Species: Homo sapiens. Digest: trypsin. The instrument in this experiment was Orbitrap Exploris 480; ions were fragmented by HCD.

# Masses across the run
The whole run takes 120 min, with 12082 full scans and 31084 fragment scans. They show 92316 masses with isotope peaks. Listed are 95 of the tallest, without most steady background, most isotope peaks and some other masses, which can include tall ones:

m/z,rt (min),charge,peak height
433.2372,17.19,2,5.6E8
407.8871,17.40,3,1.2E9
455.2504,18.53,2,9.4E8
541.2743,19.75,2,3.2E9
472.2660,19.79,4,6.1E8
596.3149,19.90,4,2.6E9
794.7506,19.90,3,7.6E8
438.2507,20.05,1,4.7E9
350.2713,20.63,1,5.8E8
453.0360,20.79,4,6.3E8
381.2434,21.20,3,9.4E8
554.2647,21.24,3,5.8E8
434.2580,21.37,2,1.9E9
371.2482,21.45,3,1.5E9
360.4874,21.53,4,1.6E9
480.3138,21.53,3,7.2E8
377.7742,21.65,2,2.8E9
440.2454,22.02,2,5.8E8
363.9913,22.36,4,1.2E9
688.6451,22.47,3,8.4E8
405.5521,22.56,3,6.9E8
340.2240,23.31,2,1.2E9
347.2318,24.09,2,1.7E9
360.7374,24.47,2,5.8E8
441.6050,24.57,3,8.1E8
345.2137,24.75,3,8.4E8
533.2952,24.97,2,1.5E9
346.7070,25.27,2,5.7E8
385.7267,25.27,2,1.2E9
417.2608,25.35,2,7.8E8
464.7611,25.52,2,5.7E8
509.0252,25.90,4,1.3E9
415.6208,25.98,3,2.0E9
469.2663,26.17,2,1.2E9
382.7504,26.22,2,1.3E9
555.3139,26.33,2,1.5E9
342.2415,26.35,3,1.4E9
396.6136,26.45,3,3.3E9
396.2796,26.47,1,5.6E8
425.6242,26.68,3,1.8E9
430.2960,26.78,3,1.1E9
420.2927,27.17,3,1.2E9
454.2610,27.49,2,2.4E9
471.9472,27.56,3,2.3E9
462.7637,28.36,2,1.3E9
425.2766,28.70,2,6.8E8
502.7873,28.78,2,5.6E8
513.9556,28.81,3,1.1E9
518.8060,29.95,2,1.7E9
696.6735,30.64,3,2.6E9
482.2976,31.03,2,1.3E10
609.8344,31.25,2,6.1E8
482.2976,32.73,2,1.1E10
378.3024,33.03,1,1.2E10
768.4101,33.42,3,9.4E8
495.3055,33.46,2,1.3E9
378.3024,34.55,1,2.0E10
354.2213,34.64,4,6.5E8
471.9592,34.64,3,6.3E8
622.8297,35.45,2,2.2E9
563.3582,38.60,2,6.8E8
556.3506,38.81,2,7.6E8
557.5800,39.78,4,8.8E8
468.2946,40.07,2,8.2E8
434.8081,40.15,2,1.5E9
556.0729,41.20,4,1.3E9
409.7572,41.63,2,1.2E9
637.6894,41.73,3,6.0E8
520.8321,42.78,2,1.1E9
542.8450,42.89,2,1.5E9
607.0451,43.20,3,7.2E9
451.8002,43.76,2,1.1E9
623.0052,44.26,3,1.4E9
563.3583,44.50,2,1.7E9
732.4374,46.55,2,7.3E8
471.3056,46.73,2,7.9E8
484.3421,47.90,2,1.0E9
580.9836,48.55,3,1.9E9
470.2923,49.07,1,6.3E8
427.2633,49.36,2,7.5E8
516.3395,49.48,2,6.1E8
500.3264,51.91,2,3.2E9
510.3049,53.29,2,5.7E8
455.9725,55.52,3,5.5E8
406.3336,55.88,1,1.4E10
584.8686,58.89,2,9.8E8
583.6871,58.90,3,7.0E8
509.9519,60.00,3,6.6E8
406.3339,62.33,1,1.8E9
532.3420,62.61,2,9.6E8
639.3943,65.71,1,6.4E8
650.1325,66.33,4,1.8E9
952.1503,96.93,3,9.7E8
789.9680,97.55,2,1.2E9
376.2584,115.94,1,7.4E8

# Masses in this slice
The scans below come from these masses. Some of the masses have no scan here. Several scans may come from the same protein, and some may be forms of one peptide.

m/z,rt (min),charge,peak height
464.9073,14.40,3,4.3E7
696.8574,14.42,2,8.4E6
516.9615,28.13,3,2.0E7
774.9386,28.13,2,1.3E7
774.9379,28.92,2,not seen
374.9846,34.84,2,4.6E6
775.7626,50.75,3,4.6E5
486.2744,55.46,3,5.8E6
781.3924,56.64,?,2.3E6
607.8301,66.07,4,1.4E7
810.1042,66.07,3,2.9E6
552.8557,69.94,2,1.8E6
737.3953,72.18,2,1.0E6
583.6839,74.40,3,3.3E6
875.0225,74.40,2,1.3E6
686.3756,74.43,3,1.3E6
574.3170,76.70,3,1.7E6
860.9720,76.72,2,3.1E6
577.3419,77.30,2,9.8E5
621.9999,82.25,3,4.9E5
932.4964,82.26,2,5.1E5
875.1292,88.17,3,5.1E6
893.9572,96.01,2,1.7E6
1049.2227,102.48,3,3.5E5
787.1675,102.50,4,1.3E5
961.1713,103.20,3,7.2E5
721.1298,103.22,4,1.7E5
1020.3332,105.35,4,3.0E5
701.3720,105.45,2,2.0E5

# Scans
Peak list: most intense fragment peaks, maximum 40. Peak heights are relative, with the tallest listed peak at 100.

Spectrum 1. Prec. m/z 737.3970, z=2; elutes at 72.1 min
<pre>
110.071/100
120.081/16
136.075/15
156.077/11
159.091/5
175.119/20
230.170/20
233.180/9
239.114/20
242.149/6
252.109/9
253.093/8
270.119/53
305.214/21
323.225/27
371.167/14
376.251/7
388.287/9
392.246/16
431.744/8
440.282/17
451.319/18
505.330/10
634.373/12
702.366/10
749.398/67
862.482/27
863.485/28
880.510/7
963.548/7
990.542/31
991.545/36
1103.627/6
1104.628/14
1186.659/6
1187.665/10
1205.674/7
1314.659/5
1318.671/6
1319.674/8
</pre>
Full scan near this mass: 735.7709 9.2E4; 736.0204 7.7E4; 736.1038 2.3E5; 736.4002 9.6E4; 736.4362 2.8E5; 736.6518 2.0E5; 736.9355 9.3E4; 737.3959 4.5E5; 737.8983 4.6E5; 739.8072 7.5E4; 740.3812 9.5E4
Call: [+304.2071]-SLEDLQLTHN (0.99)
What each peak is:
<pre>
110.071/100 Imm-H
120.081/16 n/a
136.075/15 n/a
156.077/11 n/a
159.091/5 n/a
175.119/20 n/a
230.170/20 n/a
233.180/9 n/a
239.114/20 int TH
242.149/6 int LQ
252.109/9 y2-H2O+
253.093/8 y2-NH3+
270.119/53 y2+
305.214/21 whole tag
323.225/27 n/a
371.167/14 y3+
376.251/7 n/a
388.287/9 n/a
392.246/16 b1+
431.744/8 n/a
440.282/17 n/a
451.319/18 n/a
505.330/10 b2+
634.373/12 b3+
702.366/10 n/a
749.398/67 b4+
862.482/27 b5+
863.485/28 b5+ M+1
880.510/7 n/a
963.548/7 n/a
990.542/31 b6+
991.545/36 b6+ M+1
1103.627/6 b7+
1104.628/14 n/a
1186.659/6 b8-H2O+
1187.665/10 n/a
1205.674/7 n/a
1314.659/5 n/a
1318.671/6 n/a
1319.674/8 n/a
</pre>

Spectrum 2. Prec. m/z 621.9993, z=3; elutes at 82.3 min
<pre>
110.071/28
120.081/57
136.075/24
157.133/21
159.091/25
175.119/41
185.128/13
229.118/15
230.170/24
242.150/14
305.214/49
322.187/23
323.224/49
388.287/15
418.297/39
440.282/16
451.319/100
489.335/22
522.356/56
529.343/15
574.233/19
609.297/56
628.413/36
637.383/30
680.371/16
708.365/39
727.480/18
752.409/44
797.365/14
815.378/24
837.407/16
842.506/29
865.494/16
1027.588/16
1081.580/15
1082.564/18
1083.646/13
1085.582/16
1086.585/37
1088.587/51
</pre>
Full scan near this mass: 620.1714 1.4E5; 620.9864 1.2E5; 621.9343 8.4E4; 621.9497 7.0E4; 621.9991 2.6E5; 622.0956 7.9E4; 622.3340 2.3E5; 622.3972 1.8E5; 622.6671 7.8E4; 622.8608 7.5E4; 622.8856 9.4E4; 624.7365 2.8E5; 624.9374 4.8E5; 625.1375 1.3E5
Call: [+304.2071]-C[+57.0215]SGVEGQDVVQLLR (0.99)
What each peak is:
<pre>
110.071/28 n/a
120.081/57 n/a
136.075/24 n/a
157.133/21 n/a
159.091/25 n/a
175.119/41 y1+
185.128/13 n/a
229.118/15 n/a
230.170/24 n/a
242.150/14 n/a
305.214/49 whole tag
322.187/23 n/a
323.224/49 n/a
388.287/15 n/a
418.297/39 n/a
440.282/16 n/a
451.319/100 n/a
489.335/22 n/a
522.356/56 n/a
529.343/15 y4+
574.233/19 n/a
609.297/56 b3+
628.413/36 y5+
637.383/30 n/a
680.371/16 a4+
708.365/39 b4+
727.480/18 y6+
752.409/44 n/a
797.365/14 n/a
815.378/24 n/a
837.407/16 b5+
842.506/29 y7+
865.494/16 n/a
1027.588/16 y9+
1081.580/15 n/a
1082.564/18 n/a
1083.646/13 n/a
1085.582/16 n/a
1086.585/37 n/a
1088.587/51 n/a
</pre>

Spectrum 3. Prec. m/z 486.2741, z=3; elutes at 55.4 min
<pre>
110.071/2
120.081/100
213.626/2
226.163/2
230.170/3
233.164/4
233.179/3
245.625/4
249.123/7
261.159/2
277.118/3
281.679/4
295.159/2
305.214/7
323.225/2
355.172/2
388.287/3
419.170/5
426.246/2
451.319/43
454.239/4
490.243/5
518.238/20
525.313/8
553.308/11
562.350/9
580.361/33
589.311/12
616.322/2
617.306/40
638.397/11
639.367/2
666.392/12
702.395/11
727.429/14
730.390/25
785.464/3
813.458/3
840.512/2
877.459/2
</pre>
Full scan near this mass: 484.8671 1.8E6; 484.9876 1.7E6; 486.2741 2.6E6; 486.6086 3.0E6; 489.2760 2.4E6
Call: M[+15.9949]RDVVLFEK[+304.2071] (0.99)
What each peak is:
<pre>
110.071/2 n/a
120.081/100 Imm-F
213.626/2 n/a
226.163/2 y1++
230.170/3 n/a
233.164/4 int LF-CO
233.179/3 n/a
245.625/4 n/a
249.123/7 int FE-CO
261.159/2 int LF
277.118/3 int FE
281.679/4 y2-H2O++
295.159/2 n/a
305.214/7 whole tag
323.225/2 n/a
355.172/2 b3-CH4SO+
388.287/3 n/a
419.170/5 b3+
426.246/2 n/a
451.319/43 y1+
454.239/4 b4-CH4SO+
490.243/5 a4+
518.238/20 b4+
525.313/8 n/a
553.308/11 b5-CH4SO+
562.350/9 y2-H2O+
580.361/33 y2+
589.311/12 a5+
616.322/2 n/a
617.306/40 b5+
638.397/11 n/a
639.367/2 n/a
666.392/12 b6-CH4SO+
702.395/11 a6+
727.429/14 y3+
730.390/25 b6+
785.464/3 n/a
813.458/3 b7-CH4SO+
840.512/2 y4+
877.459/2 b7+
</pre>

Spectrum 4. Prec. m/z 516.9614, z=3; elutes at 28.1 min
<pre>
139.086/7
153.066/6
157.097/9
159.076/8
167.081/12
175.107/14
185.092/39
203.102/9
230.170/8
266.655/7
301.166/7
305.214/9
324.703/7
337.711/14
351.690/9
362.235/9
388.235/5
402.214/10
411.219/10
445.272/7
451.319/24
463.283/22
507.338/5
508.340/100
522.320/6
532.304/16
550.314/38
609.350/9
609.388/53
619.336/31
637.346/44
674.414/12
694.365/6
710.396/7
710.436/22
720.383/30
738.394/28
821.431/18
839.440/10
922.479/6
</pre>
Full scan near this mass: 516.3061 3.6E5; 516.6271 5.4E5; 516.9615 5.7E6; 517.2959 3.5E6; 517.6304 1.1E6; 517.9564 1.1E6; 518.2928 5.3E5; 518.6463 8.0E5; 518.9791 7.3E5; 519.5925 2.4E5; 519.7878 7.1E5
Call: [+304.2071]-GTSSTTTTGK[+304.2071] (0.99)
What each peak is:
<pre>
139.086/7 n/a
153.066/6 n/a
157.097/9 n/a
159.076/8 int TG
167.081/12 n/a
175.107/14 int TT-CO
185.092/39 int TT-H2O
203.102/9 int TT
230.170/8 n/a
266.655/7 n/a
301.166/7 n/a
305.214/9 whole tag
324.703/7 n/a
337.711/14 n/a
351.690/9 n/a
362.235/9 b1+
388.235/5 n/a
402.214/10 n/a
411.219/10 n/a
445.272/7 b2-H2O+
451.319/24 y1+
463.283/22 b2+
507.338/5 n/a
508.340/100 y2+
522.320/6 a3+
532.304/16 b3-H2O+
550.314/38 b3+
609.350/9 a4+
609.388/53 y3+
619.336/31 b4-H2O+
637.346/44 b4+
674.414/12 n/a
694.365/6 n/a
710.396/7 a5+
710.436/22 y4+
720.383/30 b5-H2O+
738.394/28 b5+
821.431/18 b6-H2O+
839.440/10 b6+
922.479/6 b7-H2O+
</pre>

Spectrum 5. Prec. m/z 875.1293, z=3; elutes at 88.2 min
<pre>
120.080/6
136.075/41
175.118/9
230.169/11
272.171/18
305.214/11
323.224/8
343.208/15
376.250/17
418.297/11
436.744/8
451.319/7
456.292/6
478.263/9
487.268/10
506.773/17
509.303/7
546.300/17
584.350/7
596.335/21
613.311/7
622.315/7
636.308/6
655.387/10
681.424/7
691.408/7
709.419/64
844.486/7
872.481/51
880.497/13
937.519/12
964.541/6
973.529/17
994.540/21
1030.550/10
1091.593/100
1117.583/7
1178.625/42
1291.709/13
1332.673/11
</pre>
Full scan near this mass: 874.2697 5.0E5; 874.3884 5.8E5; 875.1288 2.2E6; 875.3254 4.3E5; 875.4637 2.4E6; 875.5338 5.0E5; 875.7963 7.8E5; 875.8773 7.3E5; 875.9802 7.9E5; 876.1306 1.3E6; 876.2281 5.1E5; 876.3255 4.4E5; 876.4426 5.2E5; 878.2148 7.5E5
Call: [+304.2071]-GFSLYTGSSGALSPGGPQAQIAPR (0.99)
What each peak is:
<pre>
120.080/6 Imm-F
136.075/41 Imm-Y
175.118/9 y1+
230.169/11 n/a
272.171/18 y2+
305.214/11 whole tag
323.224/8 n/a
343.208/15 y3+
376.250/17 n/a
418.297/11 n/a
436.744/8 n/a
451.319/7 n/a
456.292/6 y4+
478.263/9 n/a
487.268/10 n/a
506.773/17 n/a
509.303/7 b2+
546.300/17 y11++
584.350/7 y5+
596.335/21 b3+
613.311/7 n/a
622.315/7 n/a
636.308/6 n/a
655.387/10 y6+
681.424/7 a4+
691.408/7 b4-H2O+
709.419/64 b4+
844.486/7 a5+
872.481/51 b5+
880.497/13 y8+
937.519/12 y9+
964.541/6 n/a
973.529/17 b6+
994.540/21 y10+
1030.550/10 b7+
1091.593/100 y11+
1117.583/7 b8+
1178.625/42 y12+
1291.709/13 y13+
1332.673/11 b11+
</pre>

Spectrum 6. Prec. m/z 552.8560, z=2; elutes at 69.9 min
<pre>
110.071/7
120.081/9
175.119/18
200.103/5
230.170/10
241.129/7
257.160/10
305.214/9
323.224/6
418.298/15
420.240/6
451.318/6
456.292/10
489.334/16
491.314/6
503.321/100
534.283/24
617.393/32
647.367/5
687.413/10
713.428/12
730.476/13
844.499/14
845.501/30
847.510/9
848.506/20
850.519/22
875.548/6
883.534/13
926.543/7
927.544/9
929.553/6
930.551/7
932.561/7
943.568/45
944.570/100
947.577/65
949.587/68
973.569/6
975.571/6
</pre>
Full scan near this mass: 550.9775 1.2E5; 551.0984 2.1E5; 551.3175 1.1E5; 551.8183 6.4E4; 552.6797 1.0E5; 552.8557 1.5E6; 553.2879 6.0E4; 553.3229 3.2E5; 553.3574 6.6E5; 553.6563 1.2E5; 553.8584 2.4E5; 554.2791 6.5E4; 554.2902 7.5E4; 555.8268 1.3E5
Call: [+304.2071]-LAQLTRV (0.80) / [+304.2071]-LAQLLSR (0.10)
What each peak is, assuming the first:
<pre>
110.071/7 n/a
120.081/9 n/a
175.119/18 n/a
200.103/5 n/a
230.170/10 n/a
241.129/7 n/a
257.160/10 y2-NH3+
305.214/9 whole tag
323.224/6 n/a
418.298/15 b1+
420.240/6 n/a
451.318/6 n/a
456.292/10 n/a
489.334/16 b2+
491.314/6 n/a
503.321/100 n/a
534.283/24 n/a
617.393/32 b3+
647.367/5 n/a
687.413/10 y6+
713.428/12 n/a
730.476/13 b4+
844.499/14 n/a
845.501/30 n/a
847.510/9 n/a
848.506/20 n/a
850.519/22 n/a
875.548/6 n/a
883.534/13 n/a
926.543/7 n/a
927.544/9 n/a
929.553/6 n/a
930.551/7 n/a
932.561/7 n/a
943.568/45 n/a
944.570/100 n/a
947.577/65 n/a
949.587/68 n/a
973.569/6 n/a
975.571/6 n/a
</pre>

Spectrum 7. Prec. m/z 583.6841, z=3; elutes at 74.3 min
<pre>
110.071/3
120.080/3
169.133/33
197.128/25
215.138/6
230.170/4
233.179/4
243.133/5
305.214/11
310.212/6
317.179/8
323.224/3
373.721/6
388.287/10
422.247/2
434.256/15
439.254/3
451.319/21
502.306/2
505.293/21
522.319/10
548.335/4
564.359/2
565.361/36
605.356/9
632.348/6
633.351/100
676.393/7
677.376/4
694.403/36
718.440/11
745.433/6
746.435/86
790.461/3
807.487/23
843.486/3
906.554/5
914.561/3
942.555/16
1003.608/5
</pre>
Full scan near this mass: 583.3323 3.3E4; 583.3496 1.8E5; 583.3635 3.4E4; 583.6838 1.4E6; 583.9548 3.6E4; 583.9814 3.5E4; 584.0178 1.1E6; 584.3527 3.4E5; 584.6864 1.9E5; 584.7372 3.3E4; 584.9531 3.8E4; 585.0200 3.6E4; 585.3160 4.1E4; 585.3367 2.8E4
Call: [+304.2071]-EAQLPVIENK[+304.2071] (0.99)
What each peak is:
<pre>
110.071/3 n/a
120.080/3 n/a
169.133/33 int PV-CO
197.128/25 int PV
215.138/6 int IE-CO
230.170/4 n/a
233.179/4 n/a
243.133/5 int IE
305.214/11 whole tag
310.212/6 int LPV
317.179/8 n/a
323.224/3 n/a
373.721/6 n/a
388.287/10 n/a
422.247/2 n/a
434.256/15 b1+
439.254/3 int PVIE
451.319/21 y1+
502.306/2 y6++
505.293/21 b2+
522.319/10 n/a
548.335/4 y2-NH3+
564.359/2 n/a
565.361/36 y2+
605.356/9 a3+
632.348/6 n/a
633.351/100 b3+
676.393/7 y3-H2O+
677.376/4 y3-NH3+
694.403/36 y3+
718.440/11 a4+
745.433/6 n/a
746.435/86 b4+
790.461/3 y4-NH3+
807.487/23 y4+
843.486/3 b5+
906.554/5 y5+
914.561/3 a6+
942.555/16 b6+
1003.608/5 y6+
</pre>

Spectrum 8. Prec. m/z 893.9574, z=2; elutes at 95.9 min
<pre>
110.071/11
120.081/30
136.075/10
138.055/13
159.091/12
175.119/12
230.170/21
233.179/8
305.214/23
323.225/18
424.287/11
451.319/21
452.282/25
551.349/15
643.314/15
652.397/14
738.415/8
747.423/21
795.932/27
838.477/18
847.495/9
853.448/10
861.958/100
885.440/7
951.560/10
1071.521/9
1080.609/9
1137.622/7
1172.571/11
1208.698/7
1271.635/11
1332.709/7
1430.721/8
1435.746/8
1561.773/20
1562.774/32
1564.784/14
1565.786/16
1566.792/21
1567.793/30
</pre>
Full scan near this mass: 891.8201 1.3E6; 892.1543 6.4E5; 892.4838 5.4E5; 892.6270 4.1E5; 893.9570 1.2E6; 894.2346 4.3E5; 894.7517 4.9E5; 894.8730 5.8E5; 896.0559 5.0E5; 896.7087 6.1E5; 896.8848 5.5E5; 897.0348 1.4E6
Call: [+304.2071]-FVTWIEGVM[+15.9949]RNN[+0.9840] (0.75) / [+304.2071]-FVTWIEGVM[+15.9949]RN[+0.9840]N (0.25)
What each peak is, assuming the first:
<pre>
110.071/11 n/a
120.081/30 Imm-F
136.075/10 n/a
138.055/13 n/a
159.091/12 Imm-W
175.119/12 n/a
230.170/21 n/a
233.179/8 n/a
305.214/23 whole tag
323.225/18 n/a
424.287/11 a1+
451.319/21 n/a
452.282/25 b1+
551.349/15 b2+
643.314/15 y6-CH4SO+
652.397/14 b3+
738.415/8 n/a
747.423/21 n/a
795.932/27 n/a
838.477/18 b4+
847.495/9 n/a
853.448/10 n/a
861.958/100 p-CH4SO++
885.440/7 p-NH3++
951.560/10 b5+
1071.521/9 y9-CH4SO+
1080.609/9 b6+
1137.622/7 b7+
1172.571/11 y10-CH4SO+
1208.698/7 n/a
1271.635/11 y11-CH4SO+
1332.709/7 n/a
1430.721/8 n/a
1435.746/8 n/a
1561.773/20 n/a
1562.774/32 n/a
1564.784/14 n/a
1565.786/16 n/a
1566.792/21 n/a
1567.793/30 n/a
</pre>

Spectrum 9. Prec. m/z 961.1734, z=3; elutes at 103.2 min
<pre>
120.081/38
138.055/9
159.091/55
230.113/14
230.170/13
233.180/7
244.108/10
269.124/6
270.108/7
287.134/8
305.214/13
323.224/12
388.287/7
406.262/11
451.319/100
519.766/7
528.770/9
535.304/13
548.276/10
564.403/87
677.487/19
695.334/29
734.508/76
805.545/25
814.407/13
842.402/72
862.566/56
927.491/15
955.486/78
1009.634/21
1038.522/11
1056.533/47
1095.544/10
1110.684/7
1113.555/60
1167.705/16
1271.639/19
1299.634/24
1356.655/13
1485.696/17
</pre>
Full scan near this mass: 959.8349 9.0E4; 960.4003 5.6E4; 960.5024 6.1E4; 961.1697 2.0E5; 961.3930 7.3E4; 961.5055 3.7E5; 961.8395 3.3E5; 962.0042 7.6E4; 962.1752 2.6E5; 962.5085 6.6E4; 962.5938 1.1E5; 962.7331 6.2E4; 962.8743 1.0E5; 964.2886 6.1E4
Call: [+304.2071]-TEC[+57.0215]FITGWGETQGTFGAGLLK[+304.2071] (0.99)
What each peak is:
<pre>
120.081/38 Imm-F
138.055/9 n/a
159.091/55 Imm-W
230.113/14 int TQ
230.170/13 n/a
233.180/7 n/a
244.108/10 int GW
269.124/6 int TQG-H2O
270.108/7 n/a
287.134/8 int TQG
305.214/13 whole tag
323.224/12 n/a
388.287/7 n/a
406.262/11 b1+
451.319/100 y1+
519.766/7 n/a
528.770/9 n/a
535.304/13 b2+
548.276/10 n/a
564.403/87 y2+
677.487/19 y3+
695.334/29 b3+
734.508/76 y4+
805.545/25 y5+
814.407/13 a4+
842.402/72 b4+
862.566/56 y6+
927.491/15 a5+
955.486/78 b5+
1009.634/21 y7+
1038.522/11 b6-H2O+
1056.533/47 b6+
1095.544/10 b7-H2O+
1110.684/7 y8+
1113.555/60 b7+
1167.705/16 y9+
1271.639/19 a8+
1299.634/24 b8+
1356.655/13 b9+
1485.696/17 b10+
</pre>

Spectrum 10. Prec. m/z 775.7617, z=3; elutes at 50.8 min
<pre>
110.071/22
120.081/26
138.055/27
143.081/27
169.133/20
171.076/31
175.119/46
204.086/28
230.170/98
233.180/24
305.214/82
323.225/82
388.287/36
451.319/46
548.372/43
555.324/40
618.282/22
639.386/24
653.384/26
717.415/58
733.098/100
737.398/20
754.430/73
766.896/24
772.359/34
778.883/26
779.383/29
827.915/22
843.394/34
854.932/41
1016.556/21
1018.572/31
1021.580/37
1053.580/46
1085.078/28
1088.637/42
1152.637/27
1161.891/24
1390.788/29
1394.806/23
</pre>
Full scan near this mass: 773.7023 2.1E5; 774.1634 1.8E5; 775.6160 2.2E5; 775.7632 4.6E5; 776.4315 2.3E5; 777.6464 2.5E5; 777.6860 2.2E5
Call: [+304.2071]-NEEK[+304.2071]PVQM[+15.9949]M[+15.9949]FK[+304.2071] (0.90)
What each peak is:
<pre>
110.071/22 n/a
120.081/26 Imm-F
138.055/27 n/a
143.081/27 n/a
169.133/20 n/a
171.076/31 n/a
175.119/46 n/a
204.086/28 n/a
230.170/98 n/a
233.180/24 n/a
305.214/82 whole tag
323.225/82 n/a
388.287/36 n/a
451.319/46 y1+
548.372/43 n/a
555.324/40 b4++
618.282/22 n/a
639.386/24 n/a
653.384/26 b6++
717.415/58 b7++
733.098/100 n/a
737.398/20 n/a
754.430/73 p-CH4SO+++
766.896/24 n/a
772.359/34 n/a
778.883/26 n/a
779.383/29 n/a
827.915/22 n/a
843.394/34 n/a
854.932/41 n/a
1016.556/21 n/a
1018.572/31 n/a
1021.580/37 n/a
1053.580/46 n/a
1085.078/28 n/a
1088.637/42 n/a
1152.637/27 y7-CH4SO+
1161.891/24 n/a
1390.788/29 n/a
1394.806/23 n/a
</pre>

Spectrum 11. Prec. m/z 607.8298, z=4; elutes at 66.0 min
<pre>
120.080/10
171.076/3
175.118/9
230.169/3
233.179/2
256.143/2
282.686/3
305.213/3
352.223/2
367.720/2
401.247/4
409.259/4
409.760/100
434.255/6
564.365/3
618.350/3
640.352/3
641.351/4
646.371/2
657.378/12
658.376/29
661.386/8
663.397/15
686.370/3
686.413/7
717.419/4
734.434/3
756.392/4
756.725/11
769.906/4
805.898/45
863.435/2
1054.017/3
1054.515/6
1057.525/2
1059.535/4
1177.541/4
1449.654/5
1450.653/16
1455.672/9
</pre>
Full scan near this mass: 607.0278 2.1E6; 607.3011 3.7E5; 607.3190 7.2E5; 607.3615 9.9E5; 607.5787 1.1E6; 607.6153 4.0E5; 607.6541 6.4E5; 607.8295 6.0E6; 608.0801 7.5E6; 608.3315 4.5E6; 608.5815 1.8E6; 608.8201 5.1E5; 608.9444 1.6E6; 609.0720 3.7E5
Call: [+304.2071]-ELRPWC[+57.0215]FTTDPNK[+304.2071]R (0.90)
What each peak is:
<pre>
120.080/10 Imm-F
171.076/3 n/a
175.118/9 y1+
230.169/3 n/a
233.179/2 n/a
256.143/2 n/a
282.686/3 n/a
305.213/3 whole tag
352.223/2 b3++
367.720/2 n/a
401.247/4 y4-NH3++
409.259/4 n/a
409.760/100 y4++
434.255/6 b1+
564.365/3 n/a
618.350/3 n/a
640.352/3 n/a
641.351/4 n/a
646.371/2 n/a
657.378/12 n/a
658.376/29 n/a
661.386/8 n/a
663.397/15 n/a
686.370/3 n/a
686.413/7 b3-NH3+
717.419/4 n/a
734.434/3 n/a
756.392/4 n/a
756.725/11 n/a
769.906/4 n/a
805.898/45 b10++
863.435/2 y11++
1054.017/3 n/a
1054.515/6 n/a
1057.525/2 n/a
1059.535/4 n/a
1177.541/4 n/a
1449.654/5 n/a
1450.653/16 n/a
1455.672/9 n/a
</pre>

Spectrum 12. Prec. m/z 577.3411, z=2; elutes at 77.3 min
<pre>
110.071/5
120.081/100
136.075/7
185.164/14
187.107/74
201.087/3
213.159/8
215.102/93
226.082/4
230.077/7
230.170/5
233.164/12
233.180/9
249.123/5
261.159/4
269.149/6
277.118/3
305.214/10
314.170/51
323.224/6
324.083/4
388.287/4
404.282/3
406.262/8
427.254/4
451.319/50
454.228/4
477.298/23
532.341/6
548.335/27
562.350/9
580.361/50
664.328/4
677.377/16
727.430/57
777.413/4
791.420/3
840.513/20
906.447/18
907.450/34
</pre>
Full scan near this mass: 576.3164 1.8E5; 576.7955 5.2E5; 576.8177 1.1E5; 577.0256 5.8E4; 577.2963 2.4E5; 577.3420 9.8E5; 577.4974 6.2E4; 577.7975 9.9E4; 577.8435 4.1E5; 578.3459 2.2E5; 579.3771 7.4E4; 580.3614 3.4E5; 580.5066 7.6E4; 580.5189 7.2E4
Relative to scan 3, this peptide measures about 303.13 Da lighter. Recurring here: scan 3's y1+, y2+, y3+ and y4+. Shifted by that mass: scan 3's b4+ to 215.102 (b2+ here), b5+ to 314.170 (b3+ here), b6+ to 427.254 (b4+ here).
Call: DVVLFEK[+304.2071] (0.98)
What each peak is:
<pre>
110.071/5 n/a
120.081/100 Imm-F
136.075/7 n/a
185.164/14 int VL-CO
187.107/74 a2+
201.087/3 n/a
213.159/8 int VL
215.102/93 b2+
226.082/4 n/a
230.077/7 n/a
230.170/5 n/a
233.164/12 int LF-CO
233.180/9 n/a
249.123/5 int FE-CO
261.159/4 int LF
269.149/6 n/a
277.118/3 int FE
305.214/10 whole tag
314.170/51 b3+
323.224/6 n/a
324.083/4 n/a
388.287/4 n/a
404.282/3 n/a
406.262/8 n/a
427.254/4 b4+
451.319/50 y1+
454.228/4 n/a
477.298/23 n/a
532.341/6 n/a
548.335/27 n/a
562.350/9 y2-H2O+
580.361/50 y2+
664.328/4 n/a
677.377/16 n/a
727.430/57 y3+
777.413/4 n/a
791.420/3 n/a
840.513/20 y4+
906.447/18 n/a
907.450/34 n/a
</pre>

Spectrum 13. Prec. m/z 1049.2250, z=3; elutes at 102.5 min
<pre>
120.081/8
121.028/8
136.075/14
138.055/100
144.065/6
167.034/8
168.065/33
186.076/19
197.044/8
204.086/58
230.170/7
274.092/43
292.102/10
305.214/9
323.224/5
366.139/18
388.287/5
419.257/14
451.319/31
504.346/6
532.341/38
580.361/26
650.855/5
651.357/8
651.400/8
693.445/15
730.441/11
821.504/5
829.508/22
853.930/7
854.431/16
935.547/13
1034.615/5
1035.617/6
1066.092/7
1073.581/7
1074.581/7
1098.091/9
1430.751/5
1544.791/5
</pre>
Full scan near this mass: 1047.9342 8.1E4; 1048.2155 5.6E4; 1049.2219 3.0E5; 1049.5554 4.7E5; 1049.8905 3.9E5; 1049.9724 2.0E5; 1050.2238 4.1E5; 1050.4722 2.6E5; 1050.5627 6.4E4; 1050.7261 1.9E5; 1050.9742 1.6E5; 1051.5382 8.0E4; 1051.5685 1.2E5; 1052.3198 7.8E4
Call: [+304.2071]-NIPTVN[+0.9840]ENLENYYLEVNQLEK[+304.2071] (0.90)
What each peak is:
<pre>
120.081/8 n/a
121.028/8 n/a
136.075/14 Imm-Y
138.055/100 n/a
144.065/6 n/a
167.034/8 n/a
168.065/33 n/a
186.076/19 n/a
197.044/8 n/a
204.086/58 n/a
230.170/7 n/a
274.092/43 n/a
292.102/10 n/a
305.214/9 whole tag
323.224/5 n/a
366.139/18 n/a
388.287/5 n/a
419.257/14 b1+
451.319/31 y1+
504.346/6 a2+
532.341/38 b2+
580.361/26 y2+
650.855/5 n/a
651.357/8 n/a
651.400/8 n/a
693.445/15 y3+
730.441/11 b4+
821.504/5 y4+
829.508/22 b5+
853.930/7 n/a
854.431/16 n/a
935.547/13 y5+
1034.615/5 y6+
1035.617/6 y6+ M+1
1066.092/7 n/a
1073.581/7 b7+
1074.581/7 b7+ M+1
1098.091/9 n/a
1430.751/5 n/a
1544.791/5 n/a
</pre>

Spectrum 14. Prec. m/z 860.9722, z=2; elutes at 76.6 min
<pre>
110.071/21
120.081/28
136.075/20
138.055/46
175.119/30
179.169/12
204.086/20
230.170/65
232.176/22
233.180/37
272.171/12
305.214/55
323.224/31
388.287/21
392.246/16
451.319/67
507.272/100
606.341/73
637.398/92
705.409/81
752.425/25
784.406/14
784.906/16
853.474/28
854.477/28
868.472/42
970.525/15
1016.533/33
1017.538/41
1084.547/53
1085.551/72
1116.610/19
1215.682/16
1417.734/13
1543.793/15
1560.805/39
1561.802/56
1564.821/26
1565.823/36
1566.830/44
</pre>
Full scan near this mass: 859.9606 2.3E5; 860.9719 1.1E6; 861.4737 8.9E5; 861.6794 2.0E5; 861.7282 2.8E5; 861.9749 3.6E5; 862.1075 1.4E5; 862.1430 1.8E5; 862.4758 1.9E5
Call: [+304.2071]-SDVVYTDWK[+304.2071] (0.99)
What each peak is:
<pre>
110.071/21 n/a
120.081/28 n/a
136.075/20 Imm-Y
138.055/46 n/a
175.119/30 n/a
179.169/12 n/a
204.086/20 n/a
230.170/65 n/a
232.176/22 n/a
233.180/37 n/a
272.171/12 n/a
305.214/55 whole tag
323.224/31 n/a
388.287/21 n/a
392.246/16 b1+
451.319/67 y1+
507.272/100 b2+
606.341/73 b3+
637.398/92 y2+
705.409/81 b4+
752.425/25 y3+
784.406/14 n/a
784.906/16 n/a
853.474/28 y4+
854.477/28 y4+ M+1
868.472/42 b5+
970.525/15 n/a
1016.533/33 y5+
1017.538/41 y5+ M+1
1084.547/53 b7+
1085.551/72 n/a
1116.610/19 n/a
1215.682/16 n/a
1417.734/13 n/a
1543.793/15 n/a
1560.805/39 n/a
1561.802/56 n/a
1564.821/26 n/a
1565.823/36 n/a
1566.830/44 n/a
</pre>

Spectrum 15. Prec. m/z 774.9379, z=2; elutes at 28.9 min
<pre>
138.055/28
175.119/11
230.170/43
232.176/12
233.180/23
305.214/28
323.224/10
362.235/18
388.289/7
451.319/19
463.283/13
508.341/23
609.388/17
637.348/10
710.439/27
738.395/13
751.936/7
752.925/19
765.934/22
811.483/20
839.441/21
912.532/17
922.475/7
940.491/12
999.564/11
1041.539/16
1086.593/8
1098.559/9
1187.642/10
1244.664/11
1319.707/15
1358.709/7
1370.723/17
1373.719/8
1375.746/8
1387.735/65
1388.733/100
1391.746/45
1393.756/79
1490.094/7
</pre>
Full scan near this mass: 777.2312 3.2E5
The same neutral mass as scan 4, at another charge. The peaks in common include scan 4's b2+, b4+, b5+, b6+, y1+, y2+, y3+ and y4+.
Call: [+304.2071]-GTSSTTTTGK[+304.2071] (0.99)
What each peak is:
<pre>
138.055/28 n/a
175.119/11 n/a
230.170/43 n/a
232.176/12 n/a
233.180/23 n/a
305.214/28 whole tag
323.224/10 n/a
362.235/18 b1+
388.289/7 n/a
451.319/19 y1+
463.283/13 b2+
508.341/23 y2+
609.388/17 y3+
637.348/10 b4+
710.439/27 y4+
738.395/13 b5+
751.936/7 n/a
752.925/19 n/a
765.934/22 p-H2O++
811.483/20 y5+
839.441/21 b6+
912.532/17 y6+
922.475/7 b7-H2O+
940.491/12 b7+
999.564/11 y7+
1041.539/16 b8+
1086.593/8 y8+
1098.559/9 b9+
1187.642/10 y9+
1244.664/11 n/a
1319.707/15 n/a
1358.709/7 n/a
1370.723/17 n/a
1373.719/8 n/a
1375.746/8 n/a
1387.735/65 n/a
1388.733/100 n/a
1391.746/45 n/a
1393.756/79 n/a
1490.094/7 n/a
</pre>

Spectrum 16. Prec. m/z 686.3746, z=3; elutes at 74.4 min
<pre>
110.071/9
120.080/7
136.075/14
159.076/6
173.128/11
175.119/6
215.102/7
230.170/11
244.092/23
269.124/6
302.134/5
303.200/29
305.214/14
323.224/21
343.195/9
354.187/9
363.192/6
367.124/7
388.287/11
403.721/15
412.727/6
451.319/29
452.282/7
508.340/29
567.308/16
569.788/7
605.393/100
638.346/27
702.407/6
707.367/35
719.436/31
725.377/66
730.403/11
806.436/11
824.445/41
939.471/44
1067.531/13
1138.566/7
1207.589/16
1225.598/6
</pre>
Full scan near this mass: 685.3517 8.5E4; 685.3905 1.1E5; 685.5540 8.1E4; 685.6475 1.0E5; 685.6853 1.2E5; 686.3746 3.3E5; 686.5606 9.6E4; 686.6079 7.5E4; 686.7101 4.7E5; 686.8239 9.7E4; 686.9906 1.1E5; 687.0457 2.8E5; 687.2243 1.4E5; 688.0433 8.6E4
Call: [+304.2071]-FDASVDQASINPGK[+304.2071] (0.99)
What each peak is:
<pre>
110.071/9 n/a
120.080/7 Imm-F
136.075/14 n/a
159.076/6 int AS
173.128/11 n/a
175.119/6 n/a
215.102/7 int VD
230.170/11 n/a
244.092/23 int DQ
269.124/6 int NPG
302.134/5 int SVD
303.200/29 y3++
305.214/14 whole tag
323.224/21 n/a
343.195/9 n/a
354.187/9 n/a
363.192/6 n/a
367.124/7 n/a
388.287/11 n/a
403.721/15 n/a
412.727/6 n/a
451.319/29 y1+
452.282/7 b1+
508.340/29 y2+
567.308/16 b2+
569.788/7 n/a
605.393/100 y3+
638.346/27 b3+
702.407/6 y4-NH3+
707.367/35 b4-H2O+
719.436/31 y4+
725.377/66 b4+
730.403/11 n/a
806.436/11 b5-H2O+
824.445/41 b5+
939.471/44 b6+
1067.531/13 b7+
1138.566/7 b8+
1207.589/16 b9-H2O+
1225.598/6 b9+
</pre>

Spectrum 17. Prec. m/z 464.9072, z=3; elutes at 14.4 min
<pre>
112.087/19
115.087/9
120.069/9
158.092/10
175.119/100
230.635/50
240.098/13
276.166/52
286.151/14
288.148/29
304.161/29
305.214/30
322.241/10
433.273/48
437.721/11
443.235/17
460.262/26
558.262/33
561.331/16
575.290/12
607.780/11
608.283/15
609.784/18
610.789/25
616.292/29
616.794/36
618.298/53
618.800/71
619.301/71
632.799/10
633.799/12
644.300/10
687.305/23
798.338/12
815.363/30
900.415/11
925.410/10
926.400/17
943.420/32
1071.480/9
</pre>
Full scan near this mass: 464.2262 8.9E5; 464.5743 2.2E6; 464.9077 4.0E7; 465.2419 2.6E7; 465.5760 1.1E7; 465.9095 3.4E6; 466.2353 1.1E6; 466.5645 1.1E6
Call: [+304.2071]-QQQEDRER (0.99)
What each peak is:
<pre>
112.087/19 Imm-R-NH3
115.087/9 n/a
120.069/9 n/a
158.092/10 y1-NH3+
175.119/100 y1+
230.635/50 y3++
240.098/13 n/a
276.166/52 n/a
286.151/14 y2-H2O+
288.148/29 y4++
304.161/29 y2+
305.214/30 whole tag
322.241/10 n/a
433.273/48 b1+
437.721/11 n/a
443.235/17 y3-NH3+
460.262/26 y3+
558.262/33 y4-NH3+
561.331/16 b2+
575.290/12 y4+
607.780/11 n/a
608.283/15 n/a
609.784/18 n/a
610.789/25 n/a
616.292/29 n/a
616.794/36 n/a
618.298/53 n/a
618.800/71 n/a
619.301/71 n/a
632.799/10 n/a
633.799/12 n/a
644.300/10 n/a
687.305/23 y5-NH3+
798.338/12 n/a
815.363/30 y6-NH3+
900.415/11 n/a
925.410/10 n/a
926.400/17 n/a
943.420/32 y7-NH3+
1071.480/9 n/a
</pre>

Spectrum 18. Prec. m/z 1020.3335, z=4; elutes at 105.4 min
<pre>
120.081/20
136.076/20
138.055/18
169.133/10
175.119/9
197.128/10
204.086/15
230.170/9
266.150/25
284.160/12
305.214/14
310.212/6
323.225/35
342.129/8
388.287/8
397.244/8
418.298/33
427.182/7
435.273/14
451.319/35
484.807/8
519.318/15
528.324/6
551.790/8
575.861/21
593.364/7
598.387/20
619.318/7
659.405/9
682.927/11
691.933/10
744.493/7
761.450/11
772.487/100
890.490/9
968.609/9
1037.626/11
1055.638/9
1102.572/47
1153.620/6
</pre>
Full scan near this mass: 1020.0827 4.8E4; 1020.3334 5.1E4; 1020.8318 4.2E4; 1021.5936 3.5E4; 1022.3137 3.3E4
Call: [+304.2071]-LPSGLPVSLLTLYLDNNK[+304.2071]ISNIPDEYFK[+304.2071] with an M+2 precursor (0.85)
What each peak is:
<pre>
120.081/20 Imm-F
136.076/20 Imm-Y
138.055/18 n/a
169.133/10 int PV-CO
175.119/9 n/a
197.128/10 int PV
204.086/15 n/a
230.170/9 n/a
266.150/25 int PVS-H2O
284.160/12 int PVS
305.214/14 whole tag
310.212/6 int LPV
323.225/35 n/a
342.129/8 int PDE
388.287/8 n/a
397.244/8 int LPVS
418.298/33 b1+
427.182/7 n/a
435.273/14 n/a
451.319/35 y1+
484.807/8 n/a
519.318/15 n/a
528.324/6 n/a
551.790/8 y6++
575.861/21 n/a
593.364/7 n/a
598.387/20 y2+
619.318/7 n/a
659.405/9 b4+
682.927/11 n/a
691.933/10 n/a
744.493/7 a5+
761.450/11 y3+
772.487/100 b5+
890.490/9 y4+
968.609/9 b7+
1037.626/11 b8-H2O+
1055.638/9 b8+
1102.572/47 y6+
1153.620/6 n/a
</pre>

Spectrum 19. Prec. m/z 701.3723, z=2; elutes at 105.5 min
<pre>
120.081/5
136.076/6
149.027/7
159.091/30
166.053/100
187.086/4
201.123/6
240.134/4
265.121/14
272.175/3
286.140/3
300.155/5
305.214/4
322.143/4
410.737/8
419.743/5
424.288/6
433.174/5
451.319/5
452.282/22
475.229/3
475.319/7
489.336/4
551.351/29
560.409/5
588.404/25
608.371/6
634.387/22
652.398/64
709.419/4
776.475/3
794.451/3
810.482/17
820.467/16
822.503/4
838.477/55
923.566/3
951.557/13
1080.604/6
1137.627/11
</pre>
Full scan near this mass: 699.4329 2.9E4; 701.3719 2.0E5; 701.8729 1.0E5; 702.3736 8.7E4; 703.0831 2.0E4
Call: [+304.2071]-FVTWIEGVM[+15.9949] (0.99)
What each peak is:
<pre>
120.081/5 Imm-F
136.076/6 n/a
149.027/7 n/a
159.091/30 Imm-W
166.053/100 y1+
187.086/4 n/a
201.123/6 y2-CH4SO+
240.134/4 n/a
265.121/14 y2+
272.175/3 n/a
286.140/3 int EGV
300.155/5 int IEG
305.214/4 whole tag
322.143/4 y3+
410.737/8 n/a
419.743/5 n/a
424.288/6 a1+
433.174/5 y4-H2O+
451.319/5 n/a
452.282/22 b1+
475.229/3 n/a
475.319/7 n/a
489.336/4 n/a
551.351/29 b2+
560.409/5 n/a
588.404/25 n/a
608.371/6 n/a
634.387/22 b3-H2O+
652.398/64 b3+
709.419/4 n/a
776.475/3 n/a
794.451/3 n/a
810.482/17 a4+
820.467/16 b4-H2O+
822.503/4 n/a
838.477/55 b4+
923.566/3 a5+
951.557/13 b5+
1080.604/6 b6+
1137.627/11 b7+
</pre>

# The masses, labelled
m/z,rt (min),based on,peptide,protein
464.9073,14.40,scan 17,[+304.2071]-QQQEDRER,EMILIN1
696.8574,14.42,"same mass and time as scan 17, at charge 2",[+304.2071]-QQQEDRER,EMILIN1
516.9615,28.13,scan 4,[+304.2071]-GTSSTTTTGK[+304.2071],PLG
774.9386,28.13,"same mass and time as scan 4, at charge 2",[+304.2071]-GTSSTTTTGK[+304.2071],PLG
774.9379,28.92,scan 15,[+304.2071]-GTSSTTTTGK[+304.2071],PLG
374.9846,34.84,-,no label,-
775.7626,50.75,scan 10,[+304.2071]-NEEK[+304.2071]PVQM[+15.9949]M[+15.9949]FK[+304.2071],SERPINB6
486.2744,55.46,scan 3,M[+15.9949]RDVVLFEK[+304.2071],PLG (or a close relative)
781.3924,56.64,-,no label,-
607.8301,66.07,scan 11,[+304.2071]-ELRPWC[+57.0215]FTTDPNK[+304.2071]R,PLG
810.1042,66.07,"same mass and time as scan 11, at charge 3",[+304.2071]-ELRPWC[+57.0215]FTTDPNK[+304.2071]R,PLG
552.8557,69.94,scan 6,[+304.2071]-LAQLTRV (uncertain),"HK3, if the peptide is right"
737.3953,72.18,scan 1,[+304.2071]-SLEDLQLTHN,LUM
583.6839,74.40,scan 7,[+304.2071]-EAQLPVIENK[+304.2071],PLG
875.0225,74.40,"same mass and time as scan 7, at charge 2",[+304.2071]-EAQLPVIENK[+304.2071],PLG
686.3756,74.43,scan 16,[+304.2071]-FDASVDQASINPGK[+304.2071],HK3
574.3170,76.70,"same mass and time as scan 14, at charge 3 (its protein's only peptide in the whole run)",[+304.2071]-SDVVYTDWK[+304.2071],ORM1 (rests on one peptide)
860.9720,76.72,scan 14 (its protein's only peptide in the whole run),[+304.2071]-SDVVYTDWK[+304.2071],ORM1 (rests on one peptide)
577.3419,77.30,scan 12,DVVLFEK[+304.2071],PLG (or a close relative)
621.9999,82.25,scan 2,[+304.2071]-C[+57.0215]SGVEGQDVVQLLR,HK3
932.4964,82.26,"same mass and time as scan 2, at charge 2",[+304.2071]-C[+57.0215]SGVEGQDVVQLLR,HK3
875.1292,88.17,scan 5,[+304.2071]-GFSLYTGSSGALSPGGPQAQIAPR,EMILIN1
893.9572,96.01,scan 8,[+304.2071]-FVTWIEGVM[+15.9949]RNN[+0.9840] (site uncertain),PLG
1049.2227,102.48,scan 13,[+304.2071]-NIPTVN[+0.9840]ENLENYYLEVNQLEK[+304.2071],LUM
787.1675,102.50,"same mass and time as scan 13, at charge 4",[+304.2071]-NIPTVN[+0.9840]ENLENYYLEVNQLEK[+304.2071],LUM
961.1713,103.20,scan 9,[+304.2071]-TEC[+57.0215]FITGWGETQGTFGAGLLK[+304.2071],PLG
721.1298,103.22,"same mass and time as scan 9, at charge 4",[+304.2071]-TEC[+57.0215]FITGWGETQGTFGAGLLK[+304.2071],PLG
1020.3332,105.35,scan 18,[+304.2071]-LPSGLPVSLLTLYLDNNK[+304.2071]ISNIPDEYFK[+304.2071] with an M+2 precursor,LUM
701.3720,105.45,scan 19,[+304.2071]-FVTWIEGVM[+15.9949],PLG

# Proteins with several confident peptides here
- Scans 1, 13 and 18: 3 peptides of Lumican (LUM, P51884). These scans cover residues 138-147, 199-226 and 268-288 of its 338 residues.
- Scans 2 and 16: 2 peptides of Hexokinase-3 (HK3, P52790). These scans cover residues 190-203 and 731-744 of its 923 residues. Scan 6 may belong here too.
- Scans 3, 4, 7, 8, 9, 11, 12, 15 and 19: 8 peptides of Plasminogen (PLG, P00747). These scans cover residues 88-96, 240-253, 387-396, 697-727 and 799-810 of its 810 residues. 2 of the peptides could also come from a close relative.
- Scans 5 and 17: 2 peptides of EMILIN-1 (EMILIN1, Q9Y6C2). These scans cover residues 28-51 and 315-322 of its 1016 residues.